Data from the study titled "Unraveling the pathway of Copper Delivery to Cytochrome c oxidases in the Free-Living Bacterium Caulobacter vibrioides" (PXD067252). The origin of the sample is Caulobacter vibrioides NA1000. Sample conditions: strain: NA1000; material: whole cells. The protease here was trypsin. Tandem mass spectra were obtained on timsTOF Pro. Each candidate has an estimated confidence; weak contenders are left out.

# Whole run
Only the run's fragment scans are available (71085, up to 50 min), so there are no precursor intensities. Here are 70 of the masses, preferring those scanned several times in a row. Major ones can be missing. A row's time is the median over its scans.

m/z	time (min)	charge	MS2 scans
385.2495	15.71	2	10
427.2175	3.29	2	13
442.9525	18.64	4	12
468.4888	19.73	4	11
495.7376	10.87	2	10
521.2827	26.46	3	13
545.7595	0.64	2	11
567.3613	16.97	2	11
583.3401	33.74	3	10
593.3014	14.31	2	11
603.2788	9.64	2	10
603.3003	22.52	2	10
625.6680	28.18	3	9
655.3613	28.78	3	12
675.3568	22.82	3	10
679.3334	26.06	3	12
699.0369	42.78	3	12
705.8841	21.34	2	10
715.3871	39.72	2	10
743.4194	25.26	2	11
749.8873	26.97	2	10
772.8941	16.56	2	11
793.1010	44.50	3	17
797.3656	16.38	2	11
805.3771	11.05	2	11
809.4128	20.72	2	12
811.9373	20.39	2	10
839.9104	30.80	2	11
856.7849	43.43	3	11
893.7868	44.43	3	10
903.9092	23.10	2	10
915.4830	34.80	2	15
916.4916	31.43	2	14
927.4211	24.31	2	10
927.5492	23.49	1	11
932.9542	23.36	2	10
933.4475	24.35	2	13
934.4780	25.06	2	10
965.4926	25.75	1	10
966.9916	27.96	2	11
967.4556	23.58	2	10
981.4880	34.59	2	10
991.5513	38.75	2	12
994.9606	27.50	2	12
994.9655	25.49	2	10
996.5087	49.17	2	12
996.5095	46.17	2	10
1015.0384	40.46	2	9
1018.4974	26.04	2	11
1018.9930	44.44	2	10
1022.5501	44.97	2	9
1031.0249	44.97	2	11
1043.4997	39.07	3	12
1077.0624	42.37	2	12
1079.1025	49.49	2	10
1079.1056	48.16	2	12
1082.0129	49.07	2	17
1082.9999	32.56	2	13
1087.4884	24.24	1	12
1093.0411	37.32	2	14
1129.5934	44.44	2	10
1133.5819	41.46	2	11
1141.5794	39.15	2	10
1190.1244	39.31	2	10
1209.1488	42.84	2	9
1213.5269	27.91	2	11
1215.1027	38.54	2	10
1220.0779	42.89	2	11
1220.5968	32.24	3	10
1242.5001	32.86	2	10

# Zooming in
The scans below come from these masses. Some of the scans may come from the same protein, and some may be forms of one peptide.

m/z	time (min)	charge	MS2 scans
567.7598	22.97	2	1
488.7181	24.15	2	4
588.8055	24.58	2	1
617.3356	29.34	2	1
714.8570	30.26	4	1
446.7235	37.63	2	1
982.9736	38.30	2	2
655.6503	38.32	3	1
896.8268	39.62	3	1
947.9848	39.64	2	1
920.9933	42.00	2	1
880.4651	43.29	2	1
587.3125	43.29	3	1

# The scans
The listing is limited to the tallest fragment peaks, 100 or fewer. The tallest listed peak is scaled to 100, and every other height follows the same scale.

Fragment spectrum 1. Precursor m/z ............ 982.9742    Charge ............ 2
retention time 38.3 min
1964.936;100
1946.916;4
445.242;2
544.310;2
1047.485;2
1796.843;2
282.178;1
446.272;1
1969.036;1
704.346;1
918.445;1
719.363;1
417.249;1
Best hit: PALYVC[Carbamidomethyl]NVEEASADKGNK
Conf.: 90%
Alternatives: none in contention
Source protein: Ribosome-binding ATPase YchF (ychF, A0A0H3C709)
Fragment ions: 282.178 -> b3; 417.249 -> a4; 445.242 -> b4; 446.272 -> y4; 544.310 -> b5; 704.346 -> b6; 719.363 -> y7; 1796.843 -> y16; 1964.936 -> p

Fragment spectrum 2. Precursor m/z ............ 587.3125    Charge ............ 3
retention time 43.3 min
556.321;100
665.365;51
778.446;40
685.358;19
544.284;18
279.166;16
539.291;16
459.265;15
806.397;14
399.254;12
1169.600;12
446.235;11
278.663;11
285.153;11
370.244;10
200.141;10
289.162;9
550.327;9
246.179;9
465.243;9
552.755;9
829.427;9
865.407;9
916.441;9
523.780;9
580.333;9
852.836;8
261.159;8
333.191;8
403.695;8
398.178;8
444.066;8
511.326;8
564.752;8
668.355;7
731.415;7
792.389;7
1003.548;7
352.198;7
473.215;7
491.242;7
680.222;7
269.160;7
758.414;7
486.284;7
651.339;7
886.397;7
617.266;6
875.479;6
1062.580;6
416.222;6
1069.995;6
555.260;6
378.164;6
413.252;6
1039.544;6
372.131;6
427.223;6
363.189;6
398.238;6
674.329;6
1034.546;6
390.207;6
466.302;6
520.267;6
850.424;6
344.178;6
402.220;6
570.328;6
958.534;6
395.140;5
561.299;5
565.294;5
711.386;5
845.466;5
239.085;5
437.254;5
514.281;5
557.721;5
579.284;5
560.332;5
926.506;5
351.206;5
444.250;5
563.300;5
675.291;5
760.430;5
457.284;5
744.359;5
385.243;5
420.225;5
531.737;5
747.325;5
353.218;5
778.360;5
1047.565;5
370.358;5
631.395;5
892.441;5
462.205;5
Best hit: TEFLETLGLAEPGLNR
Conf.: 90%
Alternatives: none in contention
Source protein: Ribosome-binding ATPase YchF (ychF, A0A0H3C709)
Fragment ions: 278.663 -> y5++; 285.153 -> GLN internal; 289.162 -> y2; 344.178 -> LET internal; 378.164 -> b3; 385.243 -> TLGL internal; 459.265 -> y4; 491.242 -> b4; 539.291 -> y5-NH3; 556.321 -> y5; 685.358 -> y6; 926.506 -> y9

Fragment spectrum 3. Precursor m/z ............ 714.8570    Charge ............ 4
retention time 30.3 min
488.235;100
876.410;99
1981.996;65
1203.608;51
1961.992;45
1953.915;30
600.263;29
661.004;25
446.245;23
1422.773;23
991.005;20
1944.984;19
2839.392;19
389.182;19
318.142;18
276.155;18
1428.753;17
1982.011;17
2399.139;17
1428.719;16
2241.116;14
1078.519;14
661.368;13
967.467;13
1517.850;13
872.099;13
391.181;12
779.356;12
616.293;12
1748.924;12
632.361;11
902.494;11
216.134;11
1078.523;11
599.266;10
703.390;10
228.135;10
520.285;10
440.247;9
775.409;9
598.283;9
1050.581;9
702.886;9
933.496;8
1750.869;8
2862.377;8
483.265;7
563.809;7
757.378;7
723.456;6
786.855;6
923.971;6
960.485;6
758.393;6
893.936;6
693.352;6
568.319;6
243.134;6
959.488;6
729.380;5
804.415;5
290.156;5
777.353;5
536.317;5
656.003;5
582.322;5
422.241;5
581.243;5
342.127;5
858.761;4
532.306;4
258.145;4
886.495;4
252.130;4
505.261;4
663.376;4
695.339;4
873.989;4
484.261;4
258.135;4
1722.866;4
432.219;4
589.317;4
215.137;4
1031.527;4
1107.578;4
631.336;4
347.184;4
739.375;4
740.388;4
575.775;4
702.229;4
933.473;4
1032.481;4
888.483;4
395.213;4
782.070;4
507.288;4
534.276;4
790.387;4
Best hit: ELSKPGYKPATIHIGGDTDPYQPDEK
Conf.: 90%
Alternatives: none in contention
Source protein: Radical SAM superfamily protein (CCNA_01391, A0A0H3C991)
Fragment ions: 215.137 -> a2; 216.134 -> SK internal; 228.135 -> IGG internal; 243.134 -> b2; 258.145 -> y2-H2O; 276.155 -> y2; 318.142 -> PGY internal; 342.127 -> PDE internal; 389.182 -> PYQ internal; 391.181 -> y3; 440.247 -> b4-H2O; 488.235 -> y4; 520.285 -> PATIH internal; 598.283 -> y5-H2O; 599.266 -> y5-NH3; 616.293 -> y5; 661.004 -> b19+++; 693.352 -> b20+++; 702.886 -> b13-H2O++; 703.390 -> b13-H2O++ M+1; 777.353 -> y14-H2O++; 779.356 -> y6; 872.099 -> y24+++; 876.410 -> y7; 933.496 -> b18++; 991.005 -> b19++; 1422.773 -> b13; 1517.850 -> b14-H2O; 1953.915 -> y18; 2241.116 -> b21; 2399.139 -> y22

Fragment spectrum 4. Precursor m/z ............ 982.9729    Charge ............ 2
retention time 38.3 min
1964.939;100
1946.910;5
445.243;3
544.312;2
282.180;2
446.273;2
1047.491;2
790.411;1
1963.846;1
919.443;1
Same precursor as scan 1 and at about the same time. Recurring here: that scan's b3, b4, b5 and y4.
Best hit: PALYVC[Carbamidomethyl]NVEEASADKGNK
Conf.: 90%
Alternatives: none in contention
Source protein: Ribosome-binding ATPase YchF (ychF, A0A0H3C709)
Fragment ions: 282.180 -> b3; 445.243 -> b4; 446.273 -> y4; 544.312 -> b5; 790.411 -> y8; 919.443 -> y9; 1964.939 -> p

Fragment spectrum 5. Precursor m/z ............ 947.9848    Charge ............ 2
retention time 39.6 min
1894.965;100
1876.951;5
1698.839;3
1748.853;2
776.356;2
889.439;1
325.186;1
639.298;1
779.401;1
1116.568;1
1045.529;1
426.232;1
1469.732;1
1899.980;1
Best hit: PVGATGPQAAGVIHTDFEK
Conf.: 90%
Alternatives: none in contention
Source protein: Ribosome-binding ATPase YchF (ychF, A0A0H3C709)
Fragment ions: 325.186 -> b4; 426.232 -> b5; 639.298 -> y5; 776.356 -> y6; 779.401 -> b9; 889.439 -> y7; 1045.529 -> y9; 1116.568 -> y10; 1469.732 -> y14; 1698.839 -> y17; 1748.853 -> b18; 1894.965 -> p

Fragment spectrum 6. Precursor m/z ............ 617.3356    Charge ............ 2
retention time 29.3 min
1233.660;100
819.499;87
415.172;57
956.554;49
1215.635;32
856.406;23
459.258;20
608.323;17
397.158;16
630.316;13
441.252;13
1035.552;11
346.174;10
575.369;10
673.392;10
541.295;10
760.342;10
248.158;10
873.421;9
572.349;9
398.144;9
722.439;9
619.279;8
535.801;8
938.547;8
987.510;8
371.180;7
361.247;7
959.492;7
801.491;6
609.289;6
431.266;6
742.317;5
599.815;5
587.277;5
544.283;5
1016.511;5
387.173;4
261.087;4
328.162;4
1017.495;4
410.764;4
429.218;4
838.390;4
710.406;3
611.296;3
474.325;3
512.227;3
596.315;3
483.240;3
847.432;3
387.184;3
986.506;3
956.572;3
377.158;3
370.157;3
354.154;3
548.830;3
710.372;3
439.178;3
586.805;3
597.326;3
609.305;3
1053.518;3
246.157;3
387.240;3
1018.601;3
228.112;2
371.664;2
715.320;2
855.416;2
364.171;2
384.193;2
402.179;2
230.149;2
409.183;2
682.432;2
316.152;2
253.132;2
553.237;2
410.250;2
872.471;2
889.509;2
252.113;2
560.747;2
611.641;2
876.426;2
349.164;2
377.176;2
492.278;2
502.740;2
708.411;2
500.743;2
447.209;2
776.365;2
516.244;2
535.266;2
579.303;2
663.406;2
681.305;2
Best hit: YNHPFTIITK
Conf.: 99%
Alternatives: none in contention
Source protein: Radical SAM superfamily protein (CCNA_01391, A0A0H3C991)
Fragment ions: 230.149 -> y2-H2O; 248.158 -> y2; 261.087 -> b2-NH3; 328.162 -> PFT-H2O internal; 346.174 -> PFT internal; 361.247 -> y3; 371.664 -> b6-H2O++; 387.173 -> a3; 397.158 -> b3-H2O; 398.144 -> b3-NH3; 410.250 -> y7++; 415.172 -> b3; 459.258 -> PFTI internal; 474.325 -> y4; 512.227 -> b4; 535.266 -> b9-H2O++; 535.801 -> y9++; 544.283 -> b9++; 575.369 -> y5; 608.323 -> p-H2O++; 673.392 -> PFTIIT internal; 722.439 -> y6; 742.317 -> b6-H2O; 760.342 -> b6; 801.491 -> y7-H2O; 819.499 -> y7; 855.416 -> b7-H2O; 856.406 -> b7-NH3; 873.421 -> b7; 938.547 -> y8-H2O; 956.554 -> y8; 986.506 -> b8; 1233.660 -> p

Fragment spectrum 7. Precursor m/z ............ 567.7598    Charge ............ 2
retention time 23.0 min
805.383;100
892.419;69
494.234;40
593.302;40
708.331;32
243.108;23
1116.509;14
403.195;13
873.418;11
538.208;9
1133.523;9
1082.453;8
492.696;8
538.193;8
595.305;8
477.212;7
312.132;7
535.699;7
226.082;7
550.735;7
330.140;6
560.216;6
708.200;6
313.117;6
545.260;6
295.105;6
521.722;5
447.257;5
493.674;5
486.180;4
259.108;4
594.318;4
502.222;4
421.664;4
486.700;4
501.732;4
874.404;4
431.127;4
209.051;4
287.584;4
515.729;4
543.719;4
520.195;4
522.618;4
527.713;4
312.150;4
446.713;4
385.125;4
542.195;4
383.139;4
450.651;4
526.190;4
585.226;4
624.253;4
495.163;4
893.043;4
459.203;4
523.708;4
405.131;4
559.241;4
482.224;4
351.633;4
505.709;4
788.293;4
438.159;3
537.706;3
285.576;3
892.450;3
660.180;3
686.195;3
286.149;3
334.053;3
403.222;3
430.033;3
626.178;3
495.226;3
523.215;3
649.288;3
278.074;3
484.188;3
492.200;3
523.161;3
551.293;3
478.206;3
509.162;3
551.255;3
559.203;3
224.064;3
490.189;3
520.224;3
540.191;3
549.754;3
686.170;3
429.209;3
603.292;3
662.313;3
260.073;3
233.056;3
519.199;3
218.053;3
Best hit: NQSPDVGFDR
Conf.: 99%
Alternatives: none in contention
Source protein: Radical SAM superfamily protein (CCNA_01391, A0A0H3C991)
Fragment ions: 226.082 -> b2-NH3; 243.108 -> b2; 312.132 -> b3-H2O; 313.117 -> b3-NH3; 330.140 -> b3; 403.195 -> y7++; 446.713 -> y8++; 477.212 -> y4-NH3; 494.234 -> y4; 501.732 -> y9-H2O++; 502.222 -> y9-NH3++; 559.241 -> p-NH3++; 593.302 -> y5; 624.253 -> b6-NH3; 708.331 -> y6; 805.383 -> y7; 874.404 -> y8-H2O; 892.419 -> y8

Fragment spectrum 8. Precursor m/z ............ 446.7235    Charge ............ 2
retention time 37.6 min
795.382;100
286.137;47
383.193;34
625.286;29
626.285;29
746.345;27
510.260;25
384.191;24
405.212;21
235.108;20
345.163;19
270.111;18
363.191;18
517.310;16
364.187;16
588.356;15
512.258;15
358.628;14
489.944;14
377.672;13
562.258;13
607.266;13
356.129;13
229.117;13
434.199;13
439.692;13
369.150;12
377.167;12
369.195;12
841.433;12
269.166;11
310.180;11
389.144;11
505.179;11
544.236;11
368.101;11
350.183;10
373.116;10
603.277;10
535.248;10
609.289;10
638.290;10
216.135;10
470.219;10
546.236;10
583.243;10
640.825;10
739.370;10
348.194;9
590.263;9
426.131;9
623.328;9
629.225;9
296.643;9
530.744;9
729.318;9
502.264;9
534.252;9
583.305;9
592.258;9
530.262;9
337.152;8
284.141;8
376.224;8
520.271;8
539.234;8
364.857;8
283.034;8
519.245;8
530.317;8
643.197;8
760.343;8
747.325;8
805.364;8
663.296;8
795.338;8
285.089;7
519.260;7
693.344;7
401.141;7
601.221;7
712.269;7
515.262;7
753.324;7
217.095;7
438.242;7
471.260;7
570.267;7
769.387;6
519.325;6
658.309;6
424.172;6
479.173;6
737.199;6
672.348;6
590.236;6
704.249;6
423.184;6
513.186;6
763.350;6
Best hit: PGLDFESK
Conf.: 95%
Alternatives: none in contention
Source protein: Radical SAM superfamily protein (CCNA_01391, A0A0H3C991)
Fragment ions: 216.135 -> y2-H2O; 363.191 -> y3; 383.193 -> b4; 510.260 -> y4; 512.258 -> b5-H2O; 530.262 -> b5; 607.266 -> y5-H2O; 625.286 -> y5; 746.345 -> b7; 795.382 -> y7

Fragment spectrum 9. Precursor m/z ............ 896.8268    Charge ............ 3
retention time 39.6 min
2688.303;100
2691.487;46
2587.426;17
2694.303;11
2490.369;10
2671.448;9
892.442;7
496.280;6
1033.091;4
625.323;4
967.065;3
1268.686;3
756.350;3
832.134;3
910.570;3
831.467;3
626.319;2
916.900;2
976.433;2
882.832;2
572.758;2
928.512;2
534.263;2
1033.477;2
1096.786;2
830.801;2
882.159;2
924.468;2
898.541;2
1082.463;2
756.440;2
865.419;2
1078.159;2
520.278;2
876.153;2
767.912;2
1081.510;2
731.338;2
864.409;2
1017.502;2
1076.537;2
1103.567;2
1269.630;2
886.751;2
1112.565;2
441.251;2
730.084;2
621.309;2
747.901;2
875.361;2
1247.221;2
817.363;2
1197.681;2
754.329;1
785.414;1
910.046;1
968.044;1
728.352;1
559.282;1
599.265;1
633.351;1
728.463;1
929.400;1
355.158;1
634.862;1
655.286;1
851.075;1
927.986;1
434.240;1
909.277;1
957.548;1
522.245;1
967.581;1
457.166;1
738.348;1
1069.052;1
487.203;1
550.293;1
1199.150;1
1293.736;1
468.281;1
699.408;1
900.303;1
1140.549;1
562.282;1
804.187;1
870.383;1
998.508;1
Best hit: TPPTVEMNPVLLKPQSDIGAQVVVR
Conf.: 90%
Alternatives: none in contention
Source protein: Cobyric acid synthase (cobQ, A0A0H3CBF6)
Fragment ions: 468.281 -> a5; 496.280 -> b5; 625.323 -> b6; 634.862 -> y12++; 738.348 -> b7-H2O; 756.350 -> b7; 830.801 -> y23+++; 910.046 -> y17++; 924.468 -> b17++; 967.065 -> y18++; 1199.150 -> b23-H2O++; 1268.686 -> y12; 2490.369 -> y23; 2587.426 -> y24

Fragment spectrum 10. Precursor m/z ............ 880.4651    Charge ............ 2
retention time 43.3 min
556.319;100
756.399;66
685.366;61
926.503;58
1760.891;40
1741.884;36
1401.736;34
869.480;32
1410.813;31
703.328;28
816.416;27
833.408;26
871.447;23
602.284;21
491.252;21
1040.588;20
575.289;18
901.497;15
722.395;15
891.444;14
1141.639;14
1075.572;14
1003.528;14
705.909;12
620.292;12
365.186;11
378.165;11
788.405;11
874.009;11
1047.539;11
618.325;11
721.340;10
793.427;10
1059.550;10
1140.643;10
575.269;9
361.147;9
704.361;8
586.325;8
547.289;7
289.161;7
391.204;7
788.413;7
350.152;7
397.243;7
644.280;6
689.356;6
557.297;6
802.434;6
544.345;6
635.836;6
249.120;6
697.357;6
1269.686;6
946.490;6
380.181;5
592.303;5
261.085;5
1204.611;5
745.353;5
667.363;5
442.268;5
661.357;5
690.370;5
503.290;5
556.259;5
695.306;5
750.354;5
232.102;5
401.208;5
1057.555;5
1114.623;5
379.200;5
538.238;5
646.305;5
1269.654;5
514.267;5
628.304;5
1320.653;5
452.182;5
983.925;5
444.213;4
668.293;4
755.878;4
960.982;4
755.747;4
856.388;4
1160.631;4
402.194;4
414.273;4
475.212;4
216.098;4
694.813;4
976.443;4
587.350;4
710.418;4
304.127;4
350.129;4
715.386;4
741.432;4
The same neutral mass as scan 2, at another charge and at about the same time. Shared peaks include that scan's b3, b4, y2, y5, y6 and y9.
Best hit: TEFLETLGLAEPGLNR
Conf.: 99%
Alternatives: none in contention
Source protein: Ribosome-binding ATPase YchF (ychF, A0A0H3C709)
Fragment ions: 289.161 -> y2; 378.165 -> b3; 491.252 -> b4; 556.319 -> y5; 602.284 -> b5-H2O; 620.292 -> b5; 685.366 -> y6; 703.328 -> b6-H2O; 721.340 -> b6; 756.399 -> y7; 816.416 -> b7-H2O; 869.480 -> y8; 871.447 -> p-H2O++; 891.444 -> b8; 926.503 -> y9; 1057.555 -> b10-H2O; 1075.572 -> b10; 1140.643 -> y11; 1204.611 -> b11; 1269.686 -> y12
Further peaks fit a co-eluting peptide: NYAPTVVLLDEGNLIK (2+), giving 544.345 -> y5; 788.413 -> y7; 901.497 -> y8; 1410.813 -> y13

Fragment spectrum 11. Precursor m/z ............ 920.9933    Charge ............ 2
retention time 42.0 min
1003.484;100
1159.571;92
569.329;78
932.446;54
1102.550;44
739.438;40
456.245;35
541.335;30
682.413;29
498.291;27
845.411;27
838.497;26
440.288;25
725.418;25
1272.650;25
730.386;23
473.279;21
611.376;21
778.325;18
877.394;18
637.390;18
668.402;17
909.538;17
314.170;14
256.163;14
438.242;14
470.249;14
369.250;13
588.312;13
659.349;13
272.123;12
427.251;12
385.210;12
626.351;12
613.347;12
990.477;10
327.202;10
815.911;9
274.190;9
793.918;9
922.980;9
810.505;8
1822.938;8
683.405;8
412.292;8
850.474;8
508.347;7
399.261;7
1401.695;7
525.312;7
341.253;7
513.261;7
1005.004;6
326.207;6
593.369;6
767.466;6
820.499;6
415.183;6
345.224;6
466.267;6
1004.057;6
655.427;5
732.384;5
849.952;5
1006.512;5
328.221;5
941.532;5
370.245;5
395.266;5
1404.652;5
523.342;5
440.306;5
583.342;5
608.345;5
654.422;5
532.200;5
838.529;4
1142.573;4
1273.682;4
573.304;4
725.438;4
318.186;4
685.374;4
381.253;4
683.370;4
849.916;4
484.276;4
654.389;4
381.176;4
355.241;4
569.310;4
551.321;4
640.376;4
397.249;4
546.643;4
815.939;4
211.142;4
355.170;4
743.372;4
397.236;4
Best hit: AALLAELGVASDAADQAVR
Conf.: 99%
Alternatives: none in contention
Source protein: Cobyric acid synthase (cobQ, A0A0H3CBF6)
Fragment ions: 256.163 -> b3; 274.190 -> y2; 314.170 -> LAE internal; 341.253 -> a4; 345.224 -> y3; 369.250 -> b4; 412.292 -> a5; 440.288 -> b5; 473.279 -> y4; 541.335 -> a6; 551.321 -> b6-H2O; 569.329 -> b6; 588.312 -> y5; 654.422 -> a7; 659.349 -> y6; 682.413 -> b7; 730.386 -> y7; 739.438 -> b8; 810.505 -> a9; 820.499 -> b9-H2O; 838.497 -> b9; 845.411 -> y8; 849.952 -> y17++; 909.538 -> b10; 932.446 -> y9; 1003.484 -> y10; 1102.550 -> y11; 1159.571 -> y12; 1272.650 -> y13; 1401.695 -> y14

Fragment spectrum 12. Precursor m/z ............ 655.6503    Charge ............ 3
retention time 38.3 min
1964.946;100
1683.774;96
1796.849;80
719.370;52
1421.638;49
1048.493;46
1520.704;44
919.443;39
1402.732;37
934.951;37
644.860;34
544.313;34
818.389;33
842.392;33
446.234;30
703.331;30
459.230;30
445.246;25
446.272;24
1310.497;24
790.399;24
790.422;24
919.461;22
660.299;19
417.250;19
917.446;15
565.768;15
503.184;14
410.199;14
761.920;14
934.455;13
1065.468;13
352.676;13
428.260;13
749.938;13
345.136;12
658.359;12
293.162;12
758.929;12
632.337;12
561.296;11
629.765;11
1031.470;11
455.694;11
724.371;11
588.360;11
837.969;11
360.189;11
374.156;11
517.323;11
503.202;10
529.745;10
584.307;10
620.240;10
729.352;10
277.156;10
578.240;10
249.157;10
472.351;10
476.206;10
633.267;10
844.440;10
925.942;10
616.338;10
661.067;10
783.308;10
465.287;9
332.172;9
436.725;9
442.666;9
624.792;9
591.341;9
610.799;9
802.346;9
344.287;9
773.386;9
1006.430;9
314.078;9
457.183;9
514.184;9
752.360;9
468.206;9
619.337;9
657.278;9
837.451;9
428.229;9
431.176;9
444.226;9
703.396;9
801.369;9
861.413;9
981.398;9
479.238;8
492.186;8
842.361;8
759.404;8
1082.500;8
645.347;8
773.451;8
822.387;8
The same neutral mass as scan 4, in a different charge state and at about the same time. Recurring here: that scan's b4, b5, y4, y8 and y9.
Best hit: PALYVC[Carbamidomethyl]NVEEASADKGNK
Conf.: 99%
Alternatives: none in contention
Source protein: Ribosome-binding ATPase YchF (ychF, A0A0H3C709)
Fragment ions: 360.189 -> y7++; 417.250 -> a4; 428.260 -> y4-H2O; 445.246 -> b4; 446.272 -> y4; 544.313 -> b5; 561.296 -> y5; 565.768 -> y11-NH3++; 632.337 -> y6; 719.370 -> y7; 773.386 -> y8-NH3; 790.399 -> y8; 801.369 -> b7-NH3; 818.389 -> b7; 842.392 -> y15++; 917.446 -> b8; 919.443 -> y9; 925.942 -> y17-NH3++; 934.455 -> y17++; 1031.470 -> y10-NH3; 1048.493 -> y10; 1421.638 -> y13; 1520.704 -> y14; 1683.774 -> y15; 1796.849 -> y16; 1964.946 -> p

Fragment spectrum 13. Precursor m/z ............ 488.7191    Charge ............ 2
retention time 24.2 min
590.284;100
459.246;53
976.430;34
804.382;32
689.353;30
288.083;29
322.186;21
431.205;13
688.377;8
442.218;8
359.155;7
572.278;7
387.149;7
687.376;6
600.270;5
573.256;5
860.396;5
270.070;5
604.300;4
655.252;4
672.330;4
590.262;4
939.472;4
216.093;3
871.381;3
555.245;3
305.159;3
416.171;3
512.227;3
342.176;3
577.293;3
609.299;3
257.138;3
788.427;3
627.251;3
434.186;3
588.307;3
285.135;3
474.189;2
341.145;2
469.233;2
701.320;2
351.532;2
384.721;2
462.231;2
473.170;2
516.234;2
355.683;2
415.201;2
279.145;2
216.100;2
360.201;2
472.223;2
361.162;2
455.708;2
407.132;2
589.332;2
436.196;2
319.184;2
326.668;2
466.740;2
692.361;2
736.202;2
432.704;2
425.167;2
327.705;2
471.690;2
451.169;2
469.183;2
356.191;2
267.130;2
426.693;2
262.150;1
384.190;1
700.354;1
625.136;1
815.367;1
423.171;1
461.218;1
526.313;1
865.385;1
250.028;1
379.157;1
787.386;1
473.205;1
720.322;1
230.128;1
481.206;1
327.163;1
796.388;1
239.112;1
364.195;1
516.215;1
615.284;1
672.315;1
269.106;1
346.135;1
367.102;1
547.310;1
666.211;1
Best hit: DGDVMHFR
Conf.: 99%
Alternatives: none in contention
Source protein: Ribosome-binding ATPase YchF (ychF, A0A0H3C709)
Fragment ions: 257.138 -> HF-CO internal; 269.106 -> MH internal; 270.070 -> b3-H2O; 285.135 -> HF internal; 288.083 -> b3; 305.159 -> y2-NH3; 322.186 -> y2; 359.155 -> a4; 387.149 -> b4; 431.205 -> y7++; 442.218 -> y3-NH3; 459.246 -> y3; 572.278 -> y4-H2O; 573.256 -> y4-NH3; 590.284 -> y4; 627.251 -> a6; 655.252 -> b6; 672.330 -> y5-NH3; 689.353 -> y5; 804.382 -> y6; 976.430 -> p

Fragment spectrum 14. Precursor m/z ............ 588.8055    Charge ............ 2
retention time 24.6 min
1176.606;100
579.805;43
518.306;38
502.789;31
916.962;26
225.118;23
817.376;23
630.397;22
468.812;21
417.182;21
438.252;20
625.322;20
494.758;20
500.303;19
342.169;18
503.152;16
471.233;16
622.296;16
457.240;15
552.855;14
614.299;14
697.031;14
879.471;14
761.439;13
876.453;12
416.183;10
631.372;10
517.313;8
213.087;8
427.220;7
Best hit: GDKDMIQTLR
Conf.: 99%
Alternatives: none in contention
Source protein: Ribosome-binding ATPase YchF (ychF, A0A0H3C709)
Fragment ions: 416.183 -> b4; 502.789 -> y8++; 517.313 -> y4; 579.805 -> p-H2O++; 630.397 -> y5; 761.439 -> y6; 876.453 -> y7; 1176.606 -> p

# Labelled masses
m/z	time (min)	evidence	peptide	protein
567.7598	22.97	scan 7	NQSPDVGFDR	Radical SAM superfamily protein (A0A0H3C991)
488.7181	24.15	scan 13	DGDVMHFR	ychF
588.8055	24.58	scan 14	GDKDMIQTLR	ychF
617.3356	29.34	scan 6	YNHPFTIITK	Radical SAM superfamily protein (A0A0H3C991)
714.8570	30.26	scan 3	ELSKPGYKPATIHIGGDTDPYQPDEK	Radical SAM superfamily protein (A0A0H3C991)
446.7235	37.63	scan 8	PGLDFESK	Radical SAM superfamily protein (A0A0H3C991)
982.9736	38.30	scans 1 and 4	PALYVC[Carbamidomethyl]NVEEASADKGNK	ychF
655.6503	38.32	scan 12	PALYVC[Carbamidomethyl]NVEEASADKGNK	ychF
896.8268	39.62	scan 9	TPPTVEMNPVLLKPQSDIGAQVVVR	cobQ
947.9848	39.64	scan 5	PVGATGPQAAGVIHTDFEK	ychF
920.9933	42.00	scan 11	AALLAELGVASDAADQAVR	cobQ
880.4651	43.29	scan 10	TEFLETLGLAEPGLNR	ychF
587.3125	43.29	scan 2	TEFLETLGLAEPGLNR	ychF

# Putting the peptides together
- Scans 1, 2, 4, 5, 10, 12, 13 and 14: 5 peptides of Ribosome-binding ATPase YchF (ychF, A0A0H3C709). These scans cover residues 156-165, 203-220, 256-271, 299-317 and 356-363 of its 366 residues.
- Scans 3, 6, 7 and 8: 4 peptides of Radical SAM superfamily protein (CCNA_01391, A0A0H3C991). These scans cover residues 61-70, 98-105, 119-144 and 159-168 of its 360 residues.
- Scans 9 and 11: 2 peptides of Cobyric acid synthase (cobQ, A0A0H3CBF6). These scans cover residues 67-91 and 437-455 of its 484 residues.